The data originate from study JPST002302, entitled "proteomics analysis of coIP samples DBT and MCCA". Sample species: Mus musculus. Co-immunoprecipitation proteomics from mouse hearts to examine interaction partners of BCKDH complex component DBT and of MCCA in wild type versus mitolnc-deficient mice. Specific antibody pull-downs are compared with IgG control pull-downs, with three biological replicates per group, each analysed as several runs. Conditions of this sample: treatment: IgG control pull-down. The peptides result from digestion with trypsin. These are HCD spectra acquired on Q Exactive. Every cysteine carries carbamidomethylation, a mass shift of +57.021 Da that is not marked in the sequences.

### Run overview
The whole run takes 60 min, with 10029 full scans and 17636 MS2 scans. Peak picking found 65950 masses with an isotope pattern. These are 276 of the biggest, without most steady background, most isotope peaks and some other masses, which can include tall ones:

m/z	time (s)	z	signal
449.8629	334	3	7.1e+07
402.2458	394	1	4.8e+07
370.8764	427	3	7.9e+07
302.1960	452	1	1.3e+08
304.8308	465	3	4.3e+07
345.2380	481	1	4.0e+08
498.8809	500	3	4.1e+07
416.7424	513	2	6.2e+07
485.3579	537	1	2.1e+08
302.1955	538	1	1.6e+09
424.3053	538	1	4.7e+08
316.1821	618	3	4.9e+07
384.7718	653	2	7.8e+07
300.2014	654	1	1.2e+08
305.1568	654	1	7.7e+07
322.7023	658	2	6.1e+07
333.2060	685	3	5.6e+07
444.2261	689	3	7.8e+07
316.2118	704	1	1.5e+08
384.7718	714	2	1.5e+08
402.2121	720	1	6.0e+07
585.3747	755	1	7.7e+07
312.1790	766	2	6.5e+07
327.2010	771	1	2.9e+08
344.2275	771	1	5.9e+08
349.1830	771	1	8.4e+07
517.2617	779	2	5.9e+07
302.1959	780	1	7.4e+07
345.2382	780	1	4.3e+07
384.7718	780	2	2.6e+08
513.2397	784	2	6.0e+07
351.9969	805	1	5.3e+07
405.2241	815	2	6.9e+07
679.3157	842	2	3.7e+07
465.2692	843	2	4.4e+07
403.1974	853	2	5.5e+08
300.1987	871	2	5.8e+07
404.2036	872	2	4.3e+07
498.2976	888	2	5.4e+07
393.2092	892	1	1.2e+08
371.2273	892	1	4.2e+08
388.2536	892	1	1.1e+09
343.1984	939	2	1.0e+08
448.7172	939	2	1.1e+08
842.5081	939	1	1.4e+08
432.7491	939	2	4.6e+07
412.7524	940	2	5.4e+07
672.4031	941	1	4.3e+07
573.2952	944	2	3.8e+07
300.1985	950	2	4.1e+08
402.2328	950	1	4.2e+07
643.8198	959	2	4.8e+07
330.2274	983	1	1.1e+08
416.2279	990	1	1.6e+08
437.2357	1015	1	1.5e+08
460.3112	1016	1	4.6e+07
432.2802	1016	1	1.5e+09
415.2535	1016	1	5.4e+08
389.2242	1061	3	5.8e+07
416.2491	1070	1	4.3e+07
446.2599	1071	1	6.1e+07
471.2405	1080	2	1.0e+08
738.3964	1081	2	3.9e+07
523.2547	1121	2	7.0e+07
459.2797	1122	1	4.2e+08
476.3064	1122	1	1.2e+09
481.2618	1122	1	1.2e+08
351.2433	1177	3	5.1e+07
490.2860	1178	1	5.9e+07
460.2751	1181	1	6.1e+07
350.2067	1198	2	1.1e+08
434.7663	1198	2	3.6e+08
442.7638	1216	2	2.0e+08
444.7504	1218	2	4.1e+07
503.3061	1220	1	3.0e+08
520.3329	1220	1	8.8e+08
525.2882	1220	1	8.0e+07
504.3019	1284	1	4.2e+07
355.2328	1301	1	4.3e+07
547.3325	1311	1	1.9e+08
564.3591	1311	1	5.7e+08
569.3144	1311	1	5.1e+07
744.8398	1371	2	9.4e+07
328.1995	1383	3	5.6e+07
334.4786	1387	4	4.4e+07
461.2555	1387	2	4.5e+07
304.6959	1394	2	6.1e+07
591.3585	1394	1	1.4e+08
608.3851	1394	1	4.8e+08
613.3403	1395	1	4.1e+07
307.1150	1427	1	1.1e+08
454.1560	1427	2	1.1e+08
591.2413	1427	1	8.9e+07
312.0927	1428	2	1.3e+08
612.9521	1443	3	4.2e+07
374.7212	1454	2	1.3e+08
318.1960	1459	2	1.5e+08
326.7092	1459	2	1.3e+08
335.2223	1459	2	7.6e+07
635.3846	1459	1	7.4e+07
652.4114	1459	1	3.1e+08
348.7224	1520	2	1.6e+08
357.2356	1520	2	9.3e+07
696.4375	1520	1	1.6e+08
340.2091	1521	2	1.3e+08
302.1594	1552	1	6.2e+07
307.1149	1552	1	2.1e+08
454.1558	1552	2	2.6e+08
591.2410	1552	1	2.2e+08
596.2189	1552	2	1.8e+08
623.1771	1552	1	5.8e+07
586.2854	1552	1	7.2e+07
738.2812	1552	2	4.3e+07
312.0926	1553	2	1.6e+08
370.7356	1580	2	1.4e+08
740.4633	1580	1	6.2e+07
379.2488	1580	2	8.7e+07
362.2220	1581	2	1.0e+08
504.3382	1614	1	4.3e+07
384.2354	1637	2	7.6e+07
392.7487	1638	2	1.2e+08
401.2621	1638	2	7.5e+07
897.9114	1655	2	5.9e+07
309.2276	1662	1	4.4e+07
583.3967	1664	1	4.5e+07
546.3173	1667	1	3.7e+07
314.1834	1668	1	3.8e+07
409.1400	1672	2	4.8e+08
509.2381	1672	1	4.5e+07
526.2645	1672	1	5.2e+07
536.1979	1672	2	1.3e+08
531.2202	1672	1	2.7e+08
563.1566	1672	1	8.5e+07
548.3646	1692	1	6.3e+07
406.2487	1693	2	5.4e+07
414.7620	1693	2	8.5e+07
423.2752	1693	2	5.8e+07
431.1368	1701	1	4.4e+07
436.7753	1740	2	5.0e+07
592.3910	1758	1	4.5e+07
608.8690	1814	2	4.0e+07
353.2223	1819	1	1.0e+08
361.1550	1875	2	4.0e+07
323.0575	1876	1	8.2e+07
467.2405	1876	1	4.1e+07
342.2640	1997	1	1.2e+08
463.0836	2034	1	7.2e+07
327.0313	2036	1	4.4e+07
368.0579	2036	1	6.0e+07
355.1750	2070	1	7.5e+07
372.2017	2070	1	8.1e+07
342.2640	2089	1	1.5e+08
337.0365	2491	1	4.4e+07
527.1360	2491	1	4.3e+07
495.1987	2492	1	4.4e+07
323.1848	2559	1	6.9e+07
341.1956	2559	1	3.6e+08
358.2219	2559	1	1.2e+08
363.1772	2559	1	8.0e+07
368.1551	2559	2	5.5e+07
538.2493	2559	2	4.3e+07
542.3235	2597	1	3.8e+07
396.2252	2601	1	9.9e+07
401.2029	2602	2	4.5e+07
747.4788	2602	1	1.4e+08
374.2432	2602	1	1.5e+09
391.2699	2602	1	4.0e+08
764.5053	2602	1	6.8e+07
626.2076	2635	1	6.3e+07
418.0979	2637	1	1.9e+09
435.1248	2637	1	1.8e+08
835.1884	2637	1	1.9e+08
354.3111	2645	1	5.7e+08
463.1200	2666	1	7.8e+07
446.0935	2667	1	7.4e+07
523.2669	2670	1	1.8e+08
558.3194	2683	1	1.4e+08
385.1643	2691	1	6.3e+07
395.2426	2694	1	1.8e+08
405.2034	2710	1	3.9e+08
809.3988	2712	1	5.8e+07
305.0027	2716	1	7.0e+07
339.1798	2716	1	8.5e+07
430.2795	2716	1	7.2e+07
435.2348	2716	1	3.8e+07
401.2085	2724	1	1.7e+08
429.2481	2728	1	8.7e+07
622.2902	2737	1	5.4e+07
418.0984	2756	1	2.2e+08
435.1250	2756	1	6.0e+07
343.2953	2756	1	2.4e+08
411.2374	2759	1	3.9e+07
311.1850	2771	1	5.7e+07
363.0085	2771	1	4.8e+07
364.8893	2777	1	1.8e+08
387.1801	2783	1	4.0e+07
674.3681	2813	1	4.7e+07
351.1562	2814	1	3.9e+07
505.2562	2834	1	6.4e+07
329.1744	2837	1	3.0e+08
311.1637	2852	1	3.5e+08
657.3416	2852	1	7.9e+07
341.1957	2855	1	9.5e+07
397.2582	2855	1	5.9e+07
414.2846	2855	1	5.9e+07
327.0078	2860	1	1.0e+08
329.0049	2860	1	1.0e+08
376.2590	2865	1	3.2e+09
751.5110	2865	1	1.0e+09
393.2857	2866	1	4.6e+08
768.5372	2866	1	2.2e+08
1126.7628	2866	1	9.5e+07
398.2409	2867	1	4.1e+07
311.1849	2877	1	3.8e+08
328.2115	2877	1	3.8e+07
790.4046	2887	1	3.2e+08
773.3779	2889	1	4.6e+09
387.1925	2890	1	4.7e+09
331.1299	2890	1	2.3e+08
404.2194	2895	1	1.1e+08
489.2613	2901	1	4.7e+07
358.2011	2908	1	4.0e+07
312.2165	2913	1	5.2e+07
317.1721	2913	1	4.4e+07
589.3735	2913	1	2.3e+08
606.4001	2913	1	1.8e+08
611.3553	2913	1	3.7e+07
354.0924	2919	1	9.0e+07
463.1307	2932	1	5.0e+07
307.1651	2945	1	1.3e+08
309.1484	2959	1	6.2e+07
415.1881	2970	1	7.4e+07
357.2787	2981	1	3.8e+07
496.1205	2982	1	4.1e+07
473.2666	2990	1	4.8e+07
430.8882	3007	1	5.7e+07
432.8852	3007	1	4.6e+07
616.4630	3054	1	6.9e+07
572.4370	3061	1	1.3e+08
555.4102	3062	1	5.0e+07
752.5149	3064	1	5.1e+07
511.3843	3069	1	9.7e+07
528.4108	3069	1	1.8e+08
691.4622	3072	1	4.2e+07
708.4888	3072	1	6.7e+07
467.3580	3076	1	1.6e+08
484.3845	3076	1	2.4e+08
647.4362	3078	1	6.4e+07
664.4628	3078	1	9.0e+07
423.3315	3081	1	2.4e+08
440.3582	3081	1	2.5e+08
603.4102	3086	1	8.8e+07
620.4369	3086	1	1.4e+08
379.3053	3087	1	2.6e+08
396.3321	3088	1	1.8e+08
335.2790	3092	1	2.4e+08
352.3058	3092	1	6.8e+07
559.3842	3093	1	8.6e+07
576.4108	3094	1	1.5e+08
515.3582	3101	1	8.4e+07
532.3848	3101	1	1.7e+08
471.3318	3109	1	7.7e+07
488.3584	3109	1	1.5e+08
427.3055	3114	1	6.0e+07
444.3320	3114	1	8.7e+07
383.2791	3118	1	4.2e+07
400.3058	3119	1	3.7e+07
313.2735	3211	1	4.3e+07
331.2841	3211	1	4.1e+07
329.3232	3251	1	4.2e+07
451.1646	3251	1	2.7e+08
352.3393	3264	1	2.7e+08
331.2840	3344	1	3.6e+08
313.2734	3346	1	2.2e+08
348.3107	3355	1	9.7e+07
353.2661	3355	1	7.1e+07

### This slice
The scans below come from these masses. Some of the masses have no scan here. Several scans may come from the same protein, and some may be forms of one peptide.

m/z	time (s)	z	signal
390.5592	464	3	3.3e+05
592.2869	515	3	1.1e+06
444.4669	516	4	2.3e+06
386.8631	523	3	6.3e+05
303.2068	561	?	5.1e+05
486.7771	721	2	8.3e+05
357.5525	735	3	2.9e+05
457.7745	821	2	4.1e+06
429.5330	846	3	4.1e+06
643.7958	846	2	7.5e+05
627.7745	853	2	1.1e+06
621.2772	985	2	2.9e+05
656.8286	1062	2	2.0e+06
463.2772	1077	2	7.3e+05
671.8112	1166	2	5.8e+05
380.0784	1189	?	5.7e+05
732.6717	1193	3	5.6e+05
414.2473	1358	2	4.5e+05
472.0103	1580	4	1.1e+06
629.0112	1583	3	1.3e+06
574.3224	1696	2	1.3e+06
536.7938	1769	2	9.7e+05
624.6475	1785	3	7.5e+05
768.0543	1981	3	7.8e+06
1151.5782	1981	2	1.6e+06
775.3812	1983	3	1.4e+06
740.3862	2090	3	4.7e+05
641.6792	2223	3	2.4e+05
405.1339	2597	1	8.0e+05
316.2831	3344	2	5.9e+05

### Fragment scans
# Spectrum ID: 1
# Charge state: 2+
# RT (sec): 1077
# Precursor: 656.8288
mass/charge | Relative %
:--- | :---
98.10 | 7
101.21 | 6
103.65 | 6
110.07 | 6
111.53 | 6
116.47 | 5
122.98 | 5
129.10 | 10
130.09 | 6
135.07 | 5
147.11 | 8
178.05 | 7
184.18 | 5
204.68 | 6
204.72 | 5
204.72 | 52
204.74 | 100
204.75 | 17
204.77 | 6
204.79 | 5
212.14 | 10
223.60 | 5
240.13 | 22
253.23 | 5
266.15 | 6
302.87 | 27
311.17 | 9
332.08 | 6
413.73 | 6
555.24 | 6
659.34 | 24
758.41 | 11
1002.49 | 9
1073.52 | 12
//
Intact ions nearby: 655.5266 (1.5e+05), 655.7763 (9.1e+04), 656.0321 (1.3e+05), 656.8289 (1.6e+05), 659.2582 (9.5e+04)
Proposed sequence: (+26)-VNADEVGGEALGR
Reliability: possible
Peak labels:
a(1): 98.10
a(2): 212.14
b(2): 240.13
b(3): 311.17
b(5): 555.24
y(7): 659.34
y(8): 758.41
y(10): 1002.49
y(11): 1073.52

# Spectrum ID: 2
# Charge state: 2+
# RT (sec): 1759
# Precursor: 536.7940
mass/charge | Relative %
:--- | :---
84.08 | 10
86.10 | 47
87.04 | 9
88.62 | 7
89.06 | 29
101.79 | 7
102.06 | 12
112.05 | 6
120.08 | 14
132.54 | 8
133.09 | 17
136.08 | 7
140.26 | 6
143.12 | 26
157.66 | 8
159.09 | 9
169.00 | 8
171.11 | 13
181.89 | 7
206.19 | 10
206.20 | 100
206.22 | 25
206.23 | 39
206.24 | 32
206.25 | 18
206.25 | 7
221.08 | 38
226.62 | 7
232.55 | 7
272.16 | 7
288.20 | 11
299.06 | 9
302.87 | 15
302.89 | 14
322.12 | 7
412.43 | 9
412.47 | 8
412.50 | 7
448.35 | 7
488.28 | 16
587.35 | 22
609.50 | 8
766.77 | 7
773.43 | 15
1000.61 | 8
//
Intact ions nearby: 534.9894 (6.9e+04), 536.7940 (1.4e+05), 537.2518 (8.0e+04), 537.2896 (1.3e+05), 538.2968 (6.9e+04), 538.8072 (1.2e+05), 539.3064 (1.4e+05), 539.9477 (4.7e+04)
Proposed sequence: GLEWVAEIR
Reliability: likely
Alternatives: GLEWVAQ(deam)IR, unlikely
The fragments do not clearly separate these candidates.
Peak labels (best match):
imm(L/I): 86.10
imm(E): 102.06
a(2): 143.12
imm(W): 159.09
b(2): 171.11
a(3): 272.16
y(2): 288.20
y(4): 488.28
y(5): 587.35
y(6): 773.43

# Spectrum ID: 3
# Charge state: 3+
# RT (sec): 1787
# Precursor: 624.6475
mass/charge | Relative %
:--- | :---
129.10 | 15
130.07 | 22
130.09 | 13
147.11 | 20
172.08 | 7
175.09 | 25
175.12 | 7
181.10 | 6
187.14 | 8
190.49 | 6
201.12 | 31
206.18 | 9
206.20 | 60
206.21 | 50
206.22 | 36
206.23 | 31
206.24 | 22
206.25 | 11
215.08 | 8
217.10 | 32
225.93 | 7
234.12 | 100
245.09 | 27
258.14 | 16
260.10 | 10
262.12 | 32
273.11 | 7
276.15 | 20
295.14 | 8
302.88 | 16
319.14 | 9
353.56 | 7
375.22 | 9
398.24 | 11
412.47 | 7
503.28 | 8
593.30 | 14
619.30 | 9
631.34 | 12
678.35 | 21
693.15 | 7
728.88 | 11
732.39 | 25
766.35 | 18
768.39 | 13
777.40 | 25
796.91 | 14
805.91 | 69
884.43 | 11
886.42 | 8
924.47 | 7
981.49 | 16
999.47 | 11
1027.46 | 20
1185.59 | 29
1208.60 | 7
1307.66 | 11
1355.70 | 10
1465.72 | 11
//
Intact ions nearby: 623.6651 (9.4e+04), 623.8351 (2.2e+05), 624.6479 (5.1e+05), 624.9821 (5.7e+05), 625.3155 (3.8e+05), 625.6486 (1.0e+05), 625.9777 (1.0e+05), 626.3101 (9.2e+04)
Proposed sequence: unknown

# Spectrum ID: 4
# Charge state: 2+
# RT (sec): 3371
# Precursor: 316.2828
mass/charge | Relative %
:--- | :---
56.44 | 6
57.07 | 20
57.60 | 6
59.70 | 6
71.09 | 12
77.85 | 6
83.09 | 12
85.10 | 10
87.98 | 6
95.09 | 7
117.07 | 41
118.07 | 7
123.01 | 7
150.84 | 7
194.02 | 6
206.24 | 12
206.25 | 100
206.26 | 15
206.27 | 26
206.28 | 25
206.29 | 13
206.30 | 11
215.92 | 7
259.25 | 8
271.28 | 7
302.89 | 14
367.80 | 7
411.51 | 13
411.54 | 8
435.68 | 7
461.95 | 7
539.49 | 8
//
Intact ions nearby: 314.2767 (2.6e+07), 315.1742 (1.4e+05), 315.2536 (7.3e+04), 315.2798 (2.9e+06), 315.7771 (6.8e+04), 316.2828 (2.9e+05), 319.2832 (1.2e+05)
Proposed sequence: unidentified

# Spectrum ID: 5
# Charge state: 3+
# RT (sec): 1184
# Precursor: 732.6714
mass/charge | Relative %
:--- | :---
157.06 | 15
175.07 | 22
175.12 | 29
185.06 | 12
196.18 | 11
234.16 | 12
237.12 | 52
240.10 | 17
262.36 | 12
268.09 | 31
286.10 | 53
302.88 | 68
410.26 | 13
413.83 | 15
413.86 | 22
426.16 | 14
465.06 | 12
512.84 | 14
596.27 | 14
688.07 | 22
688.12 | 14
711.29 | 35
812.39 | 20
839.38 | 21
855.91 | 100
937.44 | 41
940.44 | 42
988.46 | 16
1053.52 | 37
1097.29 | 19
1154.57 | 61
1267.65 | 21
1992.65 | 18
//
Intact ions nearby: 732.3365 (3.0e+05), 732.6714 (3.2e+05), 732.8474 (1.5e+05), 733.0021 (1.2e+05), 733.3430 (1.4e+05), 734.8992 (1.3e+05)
Proposed sequence: unknown

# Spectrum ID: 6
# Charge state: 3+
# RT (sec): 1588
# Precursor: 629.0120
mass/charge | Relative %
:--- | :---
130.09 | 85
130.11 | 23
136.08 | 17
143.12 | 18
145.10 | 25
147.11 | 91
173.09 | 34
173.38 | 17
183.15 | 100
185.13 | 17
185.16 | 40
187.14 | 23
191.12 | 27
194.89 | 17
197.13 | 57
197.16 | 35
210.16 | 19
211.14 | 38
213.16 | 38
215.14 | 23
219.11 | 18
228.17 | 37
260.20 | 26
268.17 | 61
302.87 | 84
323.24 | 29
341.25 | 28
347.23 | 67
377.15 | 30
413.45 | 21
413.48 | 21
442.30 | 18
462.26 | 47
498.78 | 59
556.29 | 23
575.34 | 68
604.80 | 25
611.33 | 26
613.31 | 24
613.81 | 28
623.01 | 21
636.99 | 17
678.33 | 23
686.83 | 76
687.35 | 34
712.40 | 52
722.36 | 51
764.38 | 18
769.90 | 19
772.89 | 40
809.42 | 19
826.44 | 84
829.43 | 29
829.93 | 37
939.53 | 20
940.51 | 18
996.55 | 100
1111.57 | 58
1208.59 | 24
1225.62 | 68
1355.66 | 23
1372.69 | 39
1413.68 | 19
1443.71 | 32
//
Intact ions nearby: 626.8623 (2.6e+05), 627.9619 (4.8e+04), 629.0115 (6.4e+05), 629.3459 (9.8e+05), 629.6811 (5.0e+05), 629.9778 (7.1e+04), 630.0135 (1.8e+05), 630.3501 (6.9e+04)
Proposed sequence: KVITAFNDGLNHLDSLK
Reliability: confident
Peak labels:
y(1)-NH3: 130.09
internal TA-CO: 145.10
y(1): 147.11
internal TA: 173.09
internal VI-CO: 185.16
internal IT-CO: 187.14
internal AF-CO: 191.12
internal IT-H2O: 197.13
b(2)-H2O: 210.16
b(2)-NH3: 211.14
internal VI: 213.16
internal IT: 215.14
internal AF: 219.11
b(2): 228.17
y(2): 260.20
b(3)-H2O: 323.24
b(3): 341.25
y(3): 347.23
internal FND: 377.15
b(4): 442.30
y(4): 462.26
y(9)++: 498.78
y(10)++: 556.29
y(5): 575.34
y(11)-NH3++: 604.80
y(11)++: 613.31
y(11)++ isotope: 613.81
p-H2O+++: 623.01
y(12)-NH3++: 678.33
y(6): 712.40
y(13)++: 722.36
y(14)-NH3++: 764.38
b(14)++: 769.90
y(14)++: 772.89
y(7): 826.44
y(15)++: 829.43
y(15)++ isotope: 829.93
y(8): 939.53
y(9): 996.55
y(10): 1111.57
y(11)-NH3: 1208.59
y(11): 1225.62
y(12)-NH3: 1355.66
y(12): 1372.69
y(13): 1443.71

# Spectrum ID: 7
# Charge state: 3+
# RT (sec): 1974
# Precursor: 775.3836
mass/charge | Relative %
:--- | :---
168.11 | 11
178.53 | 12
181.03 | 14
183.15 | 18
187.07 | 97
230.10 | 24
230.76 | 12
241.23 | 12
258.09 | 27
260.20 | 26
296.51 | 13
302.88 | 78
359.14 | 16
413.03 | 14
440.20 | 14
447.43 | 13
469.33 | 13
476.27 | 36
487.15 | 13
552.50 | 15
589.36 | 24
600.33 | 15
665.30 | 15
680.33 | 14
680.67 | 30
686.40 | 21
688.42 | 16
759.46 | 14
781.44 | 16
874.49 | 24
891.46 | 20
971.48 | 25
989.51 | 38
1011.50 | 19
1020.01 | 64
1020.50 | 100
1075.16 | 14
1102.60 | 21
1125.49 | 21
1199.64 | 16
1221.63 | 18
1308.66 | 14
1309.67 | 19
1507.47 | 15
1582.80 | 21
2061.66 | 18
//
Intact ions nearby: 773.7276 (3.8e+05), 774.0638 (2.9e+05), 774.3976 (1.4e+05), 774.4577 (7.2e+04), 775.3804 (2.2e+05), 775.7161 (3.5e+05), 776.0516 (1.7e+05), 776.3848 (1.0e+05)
Proposed sequence: none found

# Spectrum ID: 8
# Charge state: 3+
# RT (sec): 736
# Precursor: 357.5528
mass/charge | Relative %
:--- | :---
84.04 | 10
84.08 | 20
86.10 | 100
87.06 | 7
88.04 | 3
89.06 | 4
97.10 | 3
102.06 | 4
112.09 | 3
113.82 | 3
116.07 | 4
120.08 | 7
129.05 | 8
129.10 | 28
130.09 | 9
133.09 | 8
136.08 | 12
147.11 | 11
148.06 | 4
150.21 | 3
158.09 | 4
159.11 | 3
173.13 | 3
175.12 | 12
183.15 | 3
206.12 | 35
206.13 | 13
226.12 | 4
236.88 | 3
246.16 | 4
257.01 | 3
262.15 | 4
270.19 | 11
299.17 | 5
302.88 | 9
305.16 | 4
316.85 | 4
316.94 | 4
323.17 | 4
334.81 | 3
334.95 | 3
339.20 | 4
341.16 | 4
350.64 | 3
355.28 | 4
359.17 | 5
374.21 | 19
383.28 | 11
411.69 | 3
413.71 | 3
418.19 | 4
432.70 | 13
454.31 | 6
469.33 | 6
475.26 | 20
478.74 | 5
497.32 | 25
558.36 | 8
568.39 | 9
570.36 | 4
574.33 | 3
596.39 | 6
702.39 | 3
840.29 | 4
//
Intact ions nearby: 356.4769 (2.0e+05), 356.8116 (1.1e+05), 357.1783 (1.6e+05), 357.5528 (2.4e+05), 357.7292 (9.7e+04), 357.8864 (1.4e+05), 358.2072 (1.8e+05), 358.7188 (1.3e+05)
Proposed sequence: RILNVTQAR
Reliability: confident
Peak labels:
imm(Q-NH3): 84.04
imm(L/I): 86.10
imm(N): 87.06
imm(R-NH3): 112.09
y(1)-NH3: 158.09
y(1): 175.12
y(2): 246.16
b(2): 270.19
a(3): 355.28
y(3): 374.21
b(3): 383.28
a(4): 469.33
y(4): 475.26
b(4): 497.32
a(5): 568.39
y(5): 574.33
b(5): 596.39

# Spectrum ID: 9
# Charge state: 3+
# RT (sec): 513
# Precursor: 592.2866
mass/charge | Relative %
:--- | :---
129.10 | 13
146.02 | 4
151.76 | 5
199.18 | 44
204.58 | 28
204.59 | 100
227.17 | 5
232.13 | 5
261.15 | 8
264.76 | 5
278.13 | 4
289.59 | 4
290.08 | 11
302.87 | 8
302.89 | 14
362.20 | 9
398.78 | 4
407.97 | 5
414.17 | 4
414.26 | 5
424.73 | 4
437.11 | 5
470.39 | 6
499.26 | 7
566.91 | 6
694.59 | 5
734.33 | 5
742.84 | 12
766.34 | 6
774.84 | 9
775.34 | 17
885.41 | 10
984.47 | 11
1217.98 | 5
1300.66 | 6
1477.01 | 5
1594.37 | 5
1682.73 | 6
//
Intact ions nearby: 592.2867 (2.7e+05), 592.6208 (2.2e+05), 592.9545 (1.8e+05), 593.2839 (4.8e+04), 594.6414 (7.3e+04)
Proposed sequence: LICEM(ox)KVEEQHTNK
Reliability: probable
Peak labels:
y(1)-H2O: 129.10
a(2): 199.18
b(2): 227.17
y(2): 261.15
y(3): 362.20
internal CEM(ox): 437.11
y(4): 499.26
y(12)-CH4SO++: 742.84
y(12)-NH3++: 766.34
y(12)++: 774.84
y(7): 885.41
y(8): 984.47

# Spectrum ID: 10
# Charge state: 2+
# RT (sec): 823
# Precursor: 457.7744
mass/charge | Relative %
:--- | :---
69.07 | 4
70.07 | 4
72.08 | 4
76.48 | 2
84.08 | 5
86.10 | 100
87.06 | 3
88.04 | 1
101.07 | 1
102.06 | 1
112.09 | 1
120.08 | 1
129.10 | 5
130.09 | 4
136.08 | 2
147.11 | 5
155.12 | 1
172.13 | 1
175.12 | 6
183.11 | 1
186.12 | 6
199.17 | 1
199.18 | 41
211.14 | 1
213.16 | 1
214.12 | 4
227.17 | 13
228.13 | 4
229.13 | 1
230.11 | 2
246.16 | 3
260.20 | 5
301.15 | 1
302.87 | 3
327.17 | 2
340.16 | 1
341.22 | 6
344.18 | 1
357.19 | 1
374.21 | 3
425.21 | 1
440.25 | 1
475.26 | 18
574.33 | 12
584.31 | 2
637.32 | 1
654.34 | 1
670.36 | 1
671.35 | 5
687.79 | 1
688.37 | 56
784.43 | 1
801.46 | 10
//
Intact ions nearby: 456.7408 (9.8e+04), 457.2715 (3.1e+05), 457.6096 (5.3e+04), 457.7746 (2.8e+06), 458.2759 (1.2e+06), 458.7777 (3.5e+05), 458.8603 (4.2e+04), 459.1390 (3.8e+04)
Compared with scan 8, this peptide measures about 156.10 Da lighter. Recurring here: that scan's y(1), y(2), y(3), y(4) and y(5). Shifted by that mass: that scan's b(3) to 227.17 (b(2) here), b(4) to 341.22 (b(3) here).
Proposed sequence: ILNVTQAR
Reliability: confident
Peak labels:
imm(V): 72.08
imm(L/I): 86.10
imm(N): 87.06
imm(Q): 101.07
imm(R-NH3): 112.09
y(1): 175.12
internal NV-CO: 186.12
a(2): 199.18
internal NV: 214.12
b(2): 227.17
internal LN: 228.13
y(2)-NH3: 229.13
internal TQ: 230.11
y(2): 246.16
internal TQA: 301.15
b(3): 341.22
y(3)-NH3: 357.19
y(3): 374.21
y(4): 475.26
y(5): 574.33
y(6)-H2O: 670.36
y(6)-NH3: 671.35
y(6): 688.37
y(7)-NH3: 784.43
y(7): 801.46

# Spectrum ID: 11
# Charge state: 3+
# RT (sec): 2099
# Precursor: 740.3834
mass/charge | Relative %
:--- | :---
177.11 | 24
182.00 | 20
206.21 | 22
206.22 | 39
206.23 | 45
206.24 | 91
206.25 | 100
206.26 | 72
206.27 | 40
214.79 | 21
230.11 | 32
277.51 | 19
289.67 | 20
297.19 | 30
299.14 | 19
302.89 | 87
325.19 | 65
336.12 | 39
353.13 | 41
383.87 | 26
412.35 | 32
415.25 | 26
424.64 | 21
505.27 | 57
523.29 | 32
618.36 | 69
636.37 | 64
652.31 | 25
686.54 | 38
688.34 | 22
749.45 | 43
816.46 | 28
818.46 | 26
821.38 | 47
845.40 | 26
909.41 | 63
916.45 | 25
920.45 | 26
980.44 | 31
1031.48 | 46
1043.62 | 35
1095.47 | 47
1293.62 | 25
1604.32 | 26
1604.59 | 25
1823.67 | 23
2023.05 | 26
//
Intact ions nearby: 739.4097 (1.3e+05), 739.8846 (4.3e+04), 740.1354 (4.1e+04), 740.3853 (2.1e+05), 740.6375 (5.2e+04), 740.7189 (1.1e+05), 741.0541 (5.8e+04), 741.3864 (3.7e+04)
Proposed sequence: (+26)-IGQPTLLLYVDAGAETM(ox)TQR
Reliability: possible
Peak labels:
a(3): 297.19
b(3): 325.19
b(5)-H2O: 505.27
b(5): 523.29
b(6)-H2O: 618.36
b(6): 636.37
y(5): 652.31
b(7): 749.45
y(8)-CH4SO: 845.40
y(8): 909.41
y(9): 980.44
y(10)-CH4SO: 1031.48
y(10): 1095.47

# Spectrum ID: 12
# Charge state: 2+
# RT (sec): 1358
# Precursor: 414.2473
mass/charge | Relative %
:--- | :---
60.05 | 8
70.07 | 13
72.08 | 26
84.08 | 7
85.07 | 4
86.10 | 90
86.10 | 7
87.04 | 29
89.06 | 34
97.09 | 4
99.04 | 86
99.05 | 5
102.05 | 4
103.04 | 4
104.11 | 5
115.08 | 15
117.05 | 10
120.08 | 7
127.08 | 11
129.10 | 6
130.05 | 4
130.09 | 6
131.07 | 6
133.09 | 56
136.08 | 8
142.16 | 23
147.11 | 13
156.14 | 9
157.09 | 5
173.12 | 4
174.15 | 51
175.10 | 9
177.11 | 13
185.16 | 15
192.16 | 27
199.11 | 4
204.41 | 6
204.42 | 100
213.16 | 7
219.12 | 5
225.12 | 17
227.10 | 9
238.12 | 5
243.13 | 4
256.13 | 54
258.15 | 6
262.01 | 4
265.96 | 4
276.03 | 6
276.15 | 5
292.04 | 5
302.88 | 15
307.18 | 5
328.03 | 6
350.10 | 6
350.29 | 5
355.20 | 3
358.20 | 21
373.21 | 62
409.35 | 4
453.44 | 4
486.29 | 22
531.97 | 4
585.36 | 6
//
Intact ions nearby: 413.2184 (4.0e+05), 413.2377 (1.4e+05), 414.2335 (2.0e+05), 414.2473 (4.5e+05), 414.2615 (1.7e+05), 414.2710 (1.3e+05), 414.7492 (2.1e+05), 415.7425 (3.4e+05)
Proposed sequence: (ac)-SLVIPEK
Reliability: probable
Peak labels:
imm(S): 60.05
imm(P): 70.07
imm(V): 72.08
imm(K-NH3): 84.08
imm(L/I): 86.10
a(1): 102.05
y(1)-H2O: 129.10
b(1): 130.05
y(1)-NH3: 130.09
y(1): 147.11
b(2)-H2O: 225.12
b(2): 243.13
y(2)-H2O: 258.15
y(2): 276.15
y(3)-H2O: 355.20
y(3): 373.21
y(4): 486.29
y(5): 585.36

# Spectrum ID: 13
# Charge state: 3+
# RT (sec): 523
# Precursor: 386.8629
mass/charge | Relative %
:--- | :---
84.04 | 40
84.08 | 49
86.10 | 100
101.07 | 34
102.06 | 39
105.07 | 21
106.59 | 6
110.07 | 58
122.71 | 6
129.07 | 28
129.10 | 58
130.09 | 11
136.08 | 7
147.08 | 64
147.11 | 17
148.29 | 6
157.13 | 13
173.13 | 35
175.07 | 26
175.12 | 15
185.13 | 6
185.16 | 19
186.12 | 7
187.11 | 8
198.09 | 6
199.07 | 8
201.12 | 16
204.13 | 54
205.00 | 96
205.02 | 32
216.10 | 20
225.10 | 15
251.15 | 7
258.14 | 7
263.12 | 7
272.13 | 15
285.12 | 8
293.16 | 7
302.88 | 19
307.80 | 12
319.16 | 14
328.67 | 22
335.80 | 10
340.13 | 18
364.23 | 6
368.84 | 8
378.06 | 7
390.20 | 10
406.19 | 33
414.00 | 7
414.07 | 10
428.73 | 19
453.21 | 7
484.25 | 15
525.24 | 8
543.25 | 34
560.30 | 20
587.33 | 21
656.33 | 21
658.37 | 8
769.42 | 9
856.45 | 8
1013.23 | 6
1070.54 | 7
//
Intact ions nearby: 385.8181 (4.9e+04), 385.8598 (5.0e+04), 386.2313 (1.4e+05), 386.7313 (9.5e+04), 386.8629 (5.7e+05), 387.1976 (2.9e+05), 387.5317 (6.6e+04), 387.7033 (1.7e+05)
Proposed sequence: SSQSLLHSN(deam)GK
Reliability: confident
Peak labels:
imm(Q-NH3): 84.04
imm(K-NH3): 84.08
imm(L/I): 86.10
imm(Q): 101.07
imm(H): 110.07
y(1)-H2O: 129.10
y(1)-NH3: 130.09
a(2): 147.08
y(1): 147.11
internal SL-CO: 173.13
b(2): 175.07
y(2)-H2O: 186.12
y(2)-NH3: 187.11
internal SQ-H2O: 198.09
internal SL: 201.12
y(2): 204.13
internal SQ: 216.10
internal HS: 225.10
internal LH: 251.15
y(5)-H2O++: 263.12
y(5)++: 272.13
b(3)-H2O: 285.12
y(3): 319.16
y(6)++: 328.67
internal HSN(deam): 340.13
internal LLH: 364.23
y(4): 406.19
y(8)++: 428.73
internal LHSN(deam): 453.21
y(9)-NH3++: 484.25
y(5)-H2O: 525.24
y(5): 543.25
y(6): 656.33
y(7): 769.42
y(8): 856.45

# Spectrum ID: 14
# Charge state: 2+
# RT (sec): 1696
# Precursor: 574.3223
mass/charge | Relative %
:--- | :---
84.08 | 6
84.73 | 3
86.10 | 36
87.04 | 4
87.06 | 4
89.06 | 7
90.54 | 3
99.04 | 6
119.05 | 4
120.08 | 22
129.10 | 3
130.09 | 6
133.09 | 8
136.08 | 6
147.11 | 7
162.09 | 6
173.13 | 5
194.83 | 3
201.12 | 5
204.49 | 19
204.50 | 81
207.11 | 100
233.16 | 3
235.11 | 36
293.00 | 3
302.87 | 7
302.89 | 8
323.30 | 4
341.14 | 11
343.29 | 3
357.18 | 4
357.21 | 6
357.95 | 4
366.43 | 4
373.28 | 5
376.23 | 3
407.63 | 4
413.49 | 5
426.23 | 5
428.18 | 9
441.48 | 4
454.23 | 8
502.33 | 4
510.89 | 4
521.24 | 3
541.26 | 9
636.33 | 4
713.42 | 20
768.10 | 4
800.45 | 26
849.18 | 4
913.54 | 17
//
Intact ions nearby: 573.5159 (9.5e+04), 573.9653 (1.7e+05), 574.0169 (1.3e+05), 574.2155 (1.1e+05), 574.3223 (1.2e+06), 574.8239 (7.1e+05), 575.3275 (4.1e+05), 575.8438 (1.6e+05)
Proposed sequence: SFLSPNQ(deam)ILK
Reliability: probable
Alternatives: SFLSPN(deam)QILK, unlikely
The peaks do not settle the modification site.
Peak labels (best match):
imm(K-NH3): 84.08
imm(L/I): 86.10
imm(N): 87.06
imm(F): 120.08
y(1)-H2O: 129.10
y(1)-NH3: 130.09
y(1): 147.11
internal LS-CO: 173.13
internal LS: 201.12
a(2): 207.11
b(2): 235.11
internal PNQ(deam): 341.14
internal NQ(deam)I: 357.18
y(6)++: 357.21
y(3): 373.28
internal SPNQ(deam): 428.18
internal PNQ(deam)I: 454.23
y(4): 502.33
y(6): 713.42
y(7): 800.45
y(8): 913.54

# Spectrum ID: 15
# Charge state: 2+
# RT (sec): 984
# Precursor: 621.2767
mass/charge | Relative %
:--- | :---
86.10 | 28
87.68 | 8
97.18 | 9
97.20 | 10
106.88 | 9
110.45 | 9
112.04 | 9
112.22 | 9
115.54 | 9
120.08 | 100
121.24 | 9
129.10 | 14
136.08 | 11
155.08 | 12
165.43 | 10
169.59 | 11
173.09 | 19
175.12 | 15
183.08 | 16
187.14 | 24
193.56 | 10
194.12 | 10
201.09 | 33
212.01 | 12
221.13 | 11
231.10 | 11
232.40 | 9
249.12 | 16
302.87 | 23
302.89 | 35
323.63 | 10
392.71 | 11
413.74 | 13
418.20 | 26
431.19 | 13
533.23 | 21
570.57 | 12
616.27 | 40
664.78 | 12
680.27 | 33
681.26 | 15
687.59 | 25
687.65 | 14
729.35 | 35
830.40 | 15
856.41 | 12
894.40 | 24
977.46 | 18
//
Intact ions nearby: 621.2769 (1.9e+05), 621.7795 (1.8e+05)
Proposed sequence: EAFTIM(ox)DQN(deam)R
Reliability: possible
Alternatives: EAFTIM(ox)DQ(deam)NR, unlikely
The peaks do not settle the modification site.
Peak labels (best match):
imm(L/I): 86.10
imm(F): 120.08
a(2): 173.09
y(1): 175.12
b(2)-H2O: 183.08
b(2): 201.09
y(3): 418.20
b(4)-H2O: 431.19
y(4): 533.23
y(5)-CH4SO: 616.27
y(5): 680.27
y(6)-CH4SO: 729.35
y(7): 894.40
y(8)-CH4SO: 977.46

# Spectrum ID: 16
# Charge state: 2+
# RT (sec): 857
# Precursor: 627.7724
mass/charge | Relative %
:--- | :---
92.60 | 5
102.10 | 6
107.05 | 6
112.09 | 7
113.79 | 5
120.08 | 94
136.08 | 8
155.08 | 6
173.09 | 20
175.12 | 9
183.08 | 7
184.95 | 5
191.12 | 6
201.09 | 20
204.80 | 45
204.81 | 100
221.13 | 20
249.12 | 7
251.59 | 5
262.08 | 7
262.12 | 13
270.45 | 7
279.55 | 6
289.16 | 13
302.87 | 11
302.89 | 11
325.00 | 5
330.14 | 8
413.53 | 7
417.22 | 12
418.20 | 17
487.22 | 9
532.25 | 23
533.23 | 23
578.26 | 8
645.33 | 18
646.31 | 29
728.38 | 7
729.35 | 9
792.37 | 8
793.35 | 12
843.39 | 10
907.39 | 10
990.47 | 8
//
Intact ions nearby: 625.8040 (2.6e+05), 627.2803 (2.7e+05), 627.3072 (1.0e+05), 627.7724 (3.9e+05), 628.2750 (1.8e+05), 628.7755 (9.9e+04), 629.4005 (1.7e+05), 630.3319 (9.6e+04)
Proposed sequence: EAFNM(ox)IDQ(deam)NR
Reliability: likely
Alternatives: EAFN(deam)M(ox)IDQNR, unlikely
The peaks do not settle the modification site.
Peak labels (best match):
imm(R-NH3): 112.09
imm(F): 120.08
a(2): 173.09
y(1): 175.12
b(2)-H2O: 183.08
b(2): 201.09
y(2): 289.16
b(3)-H2O: 330.14
y(3): 418.20
y(4): 533.23
y(5): 646.31
y(6)-CH4SO: 729.35
y(6): 793.35
y(7)-CH4SO: 843.39
y(7): 907.39
y(8)-CH4SO: 990.47

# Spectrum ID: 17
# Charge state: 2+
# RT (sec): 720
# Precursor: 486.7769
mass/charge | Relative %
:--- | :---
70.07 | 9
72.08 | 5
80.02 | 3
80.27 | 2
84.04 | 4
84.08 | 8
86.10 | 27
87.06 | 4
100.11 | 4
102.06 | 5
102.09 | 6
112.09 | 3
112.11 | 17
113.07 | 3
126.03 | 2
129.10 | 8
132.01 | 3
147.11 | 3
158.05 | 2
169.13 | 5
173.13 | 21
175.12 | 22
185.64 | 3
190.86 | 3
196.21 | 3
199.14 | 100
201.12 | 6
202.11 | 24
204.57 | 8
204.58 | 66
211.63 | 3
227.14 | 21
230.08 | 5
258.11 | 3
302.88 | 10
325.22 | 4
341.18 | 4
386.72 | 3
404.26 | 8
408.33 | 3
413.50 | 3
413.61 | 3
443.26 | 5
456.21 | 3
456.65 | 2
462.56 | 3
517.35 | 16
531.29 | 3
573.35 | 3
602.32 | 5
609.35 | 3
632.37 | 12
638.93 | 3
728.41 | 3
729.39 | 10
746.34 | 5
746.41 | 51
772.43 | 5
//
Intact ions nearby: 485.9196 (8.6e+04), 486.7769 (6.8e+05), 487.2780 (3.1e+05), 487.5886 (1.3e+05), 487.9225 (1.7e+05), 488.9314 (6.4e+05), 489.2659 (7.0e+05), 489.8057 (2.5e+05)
Proposed sequence: none found

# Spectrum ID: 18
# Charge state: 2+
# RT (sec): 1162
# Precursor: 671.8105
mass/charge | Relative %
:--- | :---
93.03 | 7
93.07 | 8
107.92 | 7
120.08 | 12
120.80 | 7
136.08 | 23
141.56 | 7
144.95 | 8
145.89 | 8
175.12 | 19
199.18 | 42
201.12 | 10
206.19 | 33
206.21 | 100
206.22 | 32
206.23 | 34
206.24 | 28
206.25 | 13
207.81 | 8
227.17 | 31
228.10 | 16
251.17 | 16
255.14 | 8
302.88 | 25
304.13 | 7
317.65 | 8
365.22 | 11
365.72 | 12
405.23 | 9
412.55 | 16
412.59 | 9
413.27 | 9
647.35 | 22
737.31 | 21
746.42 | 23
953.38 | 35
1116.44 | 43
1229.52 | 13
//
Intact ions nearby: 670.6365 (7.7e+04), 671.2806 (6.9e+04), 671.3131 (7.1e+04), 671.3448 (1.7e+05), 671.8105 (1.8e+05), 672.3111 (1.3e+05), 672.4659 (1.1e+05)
Proposed sequence: ILYSQ(deam)CGDVMR
Reliability: confident
Peak labels:
imm(Y): 136.08
y(1): 175.12
a(2): 199.18
b(2): 227.17
y(3): 405.23
y(6): 737.31
y(8): 953.38
y(9): 1116.44
y(10): 1229.52

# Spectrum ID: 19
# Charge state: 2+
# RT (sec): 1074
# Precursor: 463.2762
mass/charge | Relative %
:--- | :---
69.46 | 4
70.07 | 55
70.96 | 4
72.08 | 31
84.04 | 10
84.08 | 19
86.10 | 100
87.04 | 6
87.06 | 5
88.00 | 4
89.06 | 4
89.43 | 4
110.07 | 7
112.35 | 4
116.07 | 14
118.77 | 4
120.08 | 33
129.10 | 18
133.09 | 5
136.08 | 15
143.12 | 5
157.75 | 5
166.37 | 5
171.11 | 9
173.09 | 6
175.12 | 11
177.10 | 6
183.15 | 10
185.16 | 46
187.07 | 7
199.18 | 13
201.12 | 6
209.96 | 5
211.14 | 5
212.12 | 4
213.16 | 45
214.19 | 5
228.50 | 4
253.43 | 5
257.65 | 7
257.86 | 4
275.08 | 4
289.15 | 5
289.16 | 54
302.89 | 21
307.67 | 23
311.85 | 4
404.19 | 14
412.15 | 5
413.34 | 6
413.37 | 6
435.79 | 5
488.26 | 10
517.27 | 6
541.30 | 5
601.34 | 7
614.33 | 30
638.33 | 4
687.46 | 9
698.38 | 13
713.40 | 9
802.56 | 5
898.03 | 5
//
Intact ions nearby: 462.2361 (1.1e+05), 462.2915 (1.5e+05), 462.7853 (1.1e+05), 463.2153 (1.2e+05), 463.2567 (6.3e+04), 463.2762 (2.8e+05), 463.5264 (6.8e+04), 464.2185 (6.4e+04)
Proposed sequence: IVVPLN(deam)NR
Reliability: confident
Peak labels:
imm(P): 70.07
imm(V): 72.08
imm(L/I): 86.10
imm(N): 87.06
y(1): 175.12
internal PL-CO: 183.15
a(2): 185.16
internal PL: 211.14
b(2): 213.16
y(2): 289.16
y(5)++: 307.67
y(3): 404.19
y(4): 517.27
y(5): 614.33
y(6): 713.40

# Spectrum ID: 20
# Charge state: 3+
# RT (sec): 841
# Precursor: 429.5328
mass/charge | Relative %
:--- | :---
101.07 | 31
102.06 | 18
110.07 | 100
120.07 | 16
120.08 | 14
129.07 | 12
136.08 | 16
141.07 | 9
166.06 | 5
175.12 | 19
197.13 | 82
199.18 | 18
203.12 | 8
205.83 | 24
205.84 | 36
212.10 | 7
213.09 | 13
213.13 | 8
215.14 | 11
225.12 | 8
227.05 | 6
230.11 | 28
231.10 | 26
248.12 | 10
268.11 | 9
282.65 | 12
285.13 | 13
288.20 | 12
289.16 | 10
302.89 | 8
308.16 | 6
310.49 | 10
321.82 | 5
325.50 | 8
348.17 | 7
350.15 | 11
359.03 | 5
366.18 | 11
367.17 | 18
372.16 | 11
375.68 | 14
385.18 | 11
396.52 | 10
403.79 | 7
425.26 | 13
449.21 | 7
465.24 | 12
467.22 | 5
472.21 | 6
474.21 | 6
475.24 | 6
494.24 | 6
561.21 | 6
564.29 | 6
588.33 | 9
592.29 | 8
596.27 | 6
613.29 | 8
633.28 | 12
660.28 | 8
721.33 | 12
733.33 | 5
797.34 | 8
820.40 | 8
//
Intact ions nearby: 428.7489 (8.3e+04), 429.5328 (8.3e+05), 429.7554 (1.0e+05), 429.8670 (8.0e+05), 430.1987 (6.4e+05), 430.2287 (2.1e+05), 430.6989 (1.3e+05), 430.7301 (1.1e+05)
Proposed sequence: ELM(ox)FHEVHQT
Reliability: confident
Peak labels:
imm(Q): 101.07
a(1): 102.06
imm(H): 110.07
y(1): 120.07
imm(F): 120.08
a(2): 215.14
b(2)-H2O: 225.12
y(2)-H2O: 230.11
y(2)-NH3: 231.10
y(2): 248.12
internal HEV-H2O: 348.17
internal HEV: 366.18
y(3)-H2O: 367.17
b(3)-H2O: 372.16
y(6)++: 375.68
y(3): 385.18
y(7)++: 449.21
y(4)-NH3: 467.22
internal EVHQ: 494.24
internal M(ox)FHE: 561.21
y(5)-NH3: 596.27
y(5): 613.29
y(6)-NH3: 733.33

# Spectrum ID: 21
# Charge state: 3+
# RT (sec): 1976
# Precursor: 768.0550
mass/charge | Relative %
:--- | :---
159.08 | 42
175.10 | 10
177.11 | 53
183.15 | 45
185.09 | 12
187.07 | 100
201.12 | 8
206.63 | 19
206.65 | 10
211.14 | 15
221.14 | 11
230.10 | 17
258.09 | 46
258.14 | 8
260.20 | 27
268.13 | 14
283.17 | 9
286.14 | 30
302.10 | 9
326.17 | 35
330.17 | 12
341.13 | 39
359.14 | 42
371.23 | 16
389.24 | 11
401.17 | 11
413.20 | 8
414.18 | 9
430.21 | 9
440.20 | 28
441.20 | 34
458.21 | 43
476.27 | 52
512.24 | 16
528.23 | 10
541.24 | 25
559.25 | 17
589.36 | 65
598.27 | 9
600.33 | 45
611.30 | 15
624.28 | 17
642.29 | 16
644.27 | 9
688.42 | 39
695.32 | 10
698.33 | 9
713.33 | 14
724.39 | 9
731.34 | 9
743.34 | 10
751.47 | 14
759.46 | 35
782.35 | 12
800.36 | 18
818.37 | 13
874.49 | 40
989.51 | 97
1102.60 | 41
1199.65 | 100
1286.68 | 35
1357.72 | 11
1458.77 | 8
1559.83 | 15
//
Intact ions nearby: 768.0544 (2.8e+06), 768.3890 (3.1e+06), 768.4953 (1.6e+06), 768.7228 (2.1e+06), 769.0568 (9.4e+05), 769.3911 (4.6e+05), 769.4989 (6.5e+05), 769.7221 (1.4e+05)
Proposed sequence: GEVPCTVTTASPLDDAVLSELK
Reliability: confident
Peak labels:
a(2): 159.08
internal PL-CO: 183.15
internal SP: 185.09
b(2): 187.07
internal TV: 201.12
internal PL: 211.14
internal PC-CO: 230.10
internal PC: 258.09
a(3): 258.14
y(2): 260.20
b(3)-H2O: 268.13
b(3): 286.14
internal DDA: 302.10
internal EVP: 326.17
internal LSE: 330.17
internal PCT-H2O: 341.13
internal PCT: 359.14
y(3)-H2O: 371.23
y(3): 389.24
internal DDAV: 401.17
internal SPLD: 413.20
internal PLDD: 441.20
internal VPCT: 458.21
y(4): 476.27
internal PLDDA: 512.24
internal PCTVT: 559.25
y(5): 589.36
y(11)++: 600.33
internal PLDDAV: 611.30
b(6): 644.27
y(6): 688.42
b(7): 743.34
y(7): 759.46
y(8): 874.49
y(9): 989.51
y(10): 1102.60
y(11): 1199.65
y(12): 1286.68
y(13): 1357.72
y(14): 1458.77
y(15): 1559.83

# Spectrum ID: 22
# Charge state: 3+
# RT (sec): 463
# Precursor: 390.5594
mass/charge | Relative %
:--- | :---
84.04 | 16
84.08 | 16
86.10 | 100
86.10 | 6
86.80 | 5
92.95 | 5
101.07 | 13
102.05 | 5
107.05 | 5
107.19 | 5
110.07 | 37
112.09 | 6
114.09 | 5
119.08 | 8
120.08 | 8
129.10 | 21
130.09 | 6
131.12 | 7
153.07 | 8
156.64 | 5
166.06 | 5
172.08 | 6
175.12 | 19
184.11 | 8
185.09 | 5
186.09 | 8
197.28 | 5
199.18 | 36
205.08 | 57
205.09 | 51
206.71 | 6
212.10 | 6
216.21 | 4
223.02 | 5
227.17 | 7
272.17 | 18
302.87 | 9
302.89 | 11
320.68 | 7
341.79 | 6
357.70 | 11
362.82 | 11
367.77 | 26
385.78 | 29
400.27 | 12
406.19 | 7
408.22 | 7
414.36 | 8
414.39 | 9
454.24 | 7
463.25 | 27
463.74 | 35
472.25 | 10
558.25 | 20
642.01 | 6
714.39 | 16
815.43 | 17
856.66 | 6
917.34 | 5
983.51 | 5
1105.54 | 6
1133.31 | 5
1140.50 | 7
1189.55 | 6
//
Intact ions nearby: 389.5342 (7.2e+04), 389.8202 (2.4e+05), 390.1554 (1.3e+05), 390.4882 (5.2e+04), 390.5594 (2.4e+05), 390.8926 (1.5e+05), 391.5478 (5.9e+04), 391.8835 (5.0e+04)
Proposed sequence: LLQTGQEKPR
Reliability: confident
Peak labels:
imm(E-H2O): 84.04
imm(K-NH3): 84.08
imm(L/I): 86.10
imm(Q): 101.07
imm(E): 102.05
imm(R-NH3): 112.09
y(1): 175.12
a(2): 199.18
b(2): 227.17
y(2): 272.17
y(5)-NH3++: 320.68
y(6)++: 357.70
y(3): 400.27
y(7)++: 408.22
y(8)-H2O++: 463.25
y(8)-NH3++: 463.74
y(8)++: 472.25
y(6): 714.39
y(7): 815.43

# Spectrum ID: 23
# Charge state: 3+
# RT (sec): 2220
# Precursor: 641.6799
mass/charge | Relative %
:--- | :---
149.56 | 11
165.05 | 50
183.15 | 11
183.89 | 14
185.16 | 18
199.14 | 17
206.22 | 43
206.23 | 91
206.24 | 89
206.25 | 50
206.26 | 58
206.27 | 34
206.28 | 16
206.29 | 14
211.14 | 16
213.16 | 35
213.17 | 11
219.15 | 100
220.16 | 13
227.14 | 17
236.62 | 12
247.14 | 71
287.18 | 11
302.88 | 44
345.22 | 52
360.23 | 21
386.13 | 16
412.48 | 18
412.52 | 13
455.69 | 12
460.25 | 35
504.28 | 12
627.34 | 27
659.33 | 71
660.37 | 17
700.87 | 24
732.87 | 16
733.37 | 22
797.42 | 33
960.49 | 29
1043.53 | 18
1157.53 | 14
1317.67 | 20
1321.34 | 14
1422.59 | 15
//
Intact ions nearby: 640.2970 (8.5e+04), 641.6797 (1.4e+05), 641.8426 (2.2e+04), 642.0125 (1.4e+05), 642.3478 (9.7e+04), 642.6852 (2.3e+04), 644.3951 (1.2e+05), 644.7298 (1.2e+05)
Proposed sequence: FVLVFPLM(ox)YHSLN(deam)GIR
Reliability: confident
Peak labels:
a(2): 219.15
b(2): 247.14
y(3): 345.22
b(3): 360.23
y(4): 460.25
y(11)-CH4SO++: 627.34
y(11)++: 659.33
y(6): 660.37
y(12)-CH4SO++: 700.87
y(12)++: 732.87
y(12)++ isotope: 733.37
y(7): 797.42
y(8): 960.49
y(9)-CH4SO: 1043.53
y(11): 1317.67

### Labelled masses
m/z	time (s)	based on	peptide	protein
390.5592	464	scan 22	LLQTGQEKPR	Mrpl47
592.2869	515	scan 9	LICEM(ox)KVEEQHTNK	Acot13
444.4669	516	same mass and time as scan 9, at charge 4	LICEM(ox)KVEEQHTNK	Acot13
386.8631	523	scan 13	SSQSLLHSN(deam)GK	Igk
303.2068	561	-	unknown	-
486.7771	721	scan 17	unknown	-
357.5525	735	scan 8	RILNVTQAR	Tmem126a
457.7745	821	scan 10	ILNVTQAR	Tmem126a
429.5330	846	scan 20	ELM(ox)FHEVHQT	Coq10a
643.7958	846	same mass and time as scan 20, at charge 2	ELM(ox)FHEVHQT	Coq10a
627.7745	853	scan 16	EAFNM(ox)IDQ(deam)NR (site uncertain)	Myl12b (or a close relative)
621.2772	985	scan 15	EAFTIM(ox)DQN(deam)R (site uncertain)	Myl2 (or a close relative)
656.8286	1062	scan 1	(+26)-VNADEVGGEALGR (only a guess)	a variant or close relative of Hbb-b1, if the peptide is right
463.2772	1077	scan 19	IVVPLN(deam)NR	Jchain
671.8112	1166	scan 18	ILYSQ(deam)CGDVMR	Myl6
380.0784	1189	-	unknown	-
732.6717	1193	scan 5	unknown	-
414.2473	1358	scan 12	(ac)-SLVIPEK	Rps18
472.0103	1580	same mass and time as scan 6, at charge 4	KVITAFNDGLNHLDSLK	Hbb-b1 (or a close relative)
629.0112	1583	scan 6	KVITAFNDGLNHLDSLK	Hbb-b1 (or a close relative)
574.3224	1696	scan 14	SFLSPNQ(deam)ILK (site uncertain)	Atp5po
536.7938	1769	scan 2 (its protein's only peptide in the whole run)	GLEWVAEIR (uncertain)	Igh, if the peptide is right (rests on one peptide)
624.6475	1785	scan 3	unknown	-
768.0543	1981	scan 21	GEVPCTVTTASPLDDAVLSELK	Atp5po
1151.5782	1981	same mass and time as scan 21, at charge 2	GEVPCTVTTASPLDDAVLSELK	Atp5po
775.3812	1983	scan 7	unknown	-
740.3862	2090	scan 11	(+26)-IGQPTLLLYVDAGAETM(ox)TQR (only a guess)	Ak1, if the peptide is right
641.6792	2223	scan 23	FVLVFPLM(ox)YHSLN(deam)GIR	Sdhc
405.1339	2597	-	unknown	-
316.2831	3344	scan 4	unknown	-

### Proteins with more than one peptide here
- Scans 8 and 10: 2 peptides of Transmembrane protein 126A (Tmem126a, Q9D8Y1). These scans cover residues 57-65 of its 196 residues.
- Scans 14 and 21: 2 peptides of ATP synthase peripheral stalk subunit OSCP, mitochondrial (Atp5po, Q9DB20). These scans cover residues 137-158 and 163-172 of its 213 residues.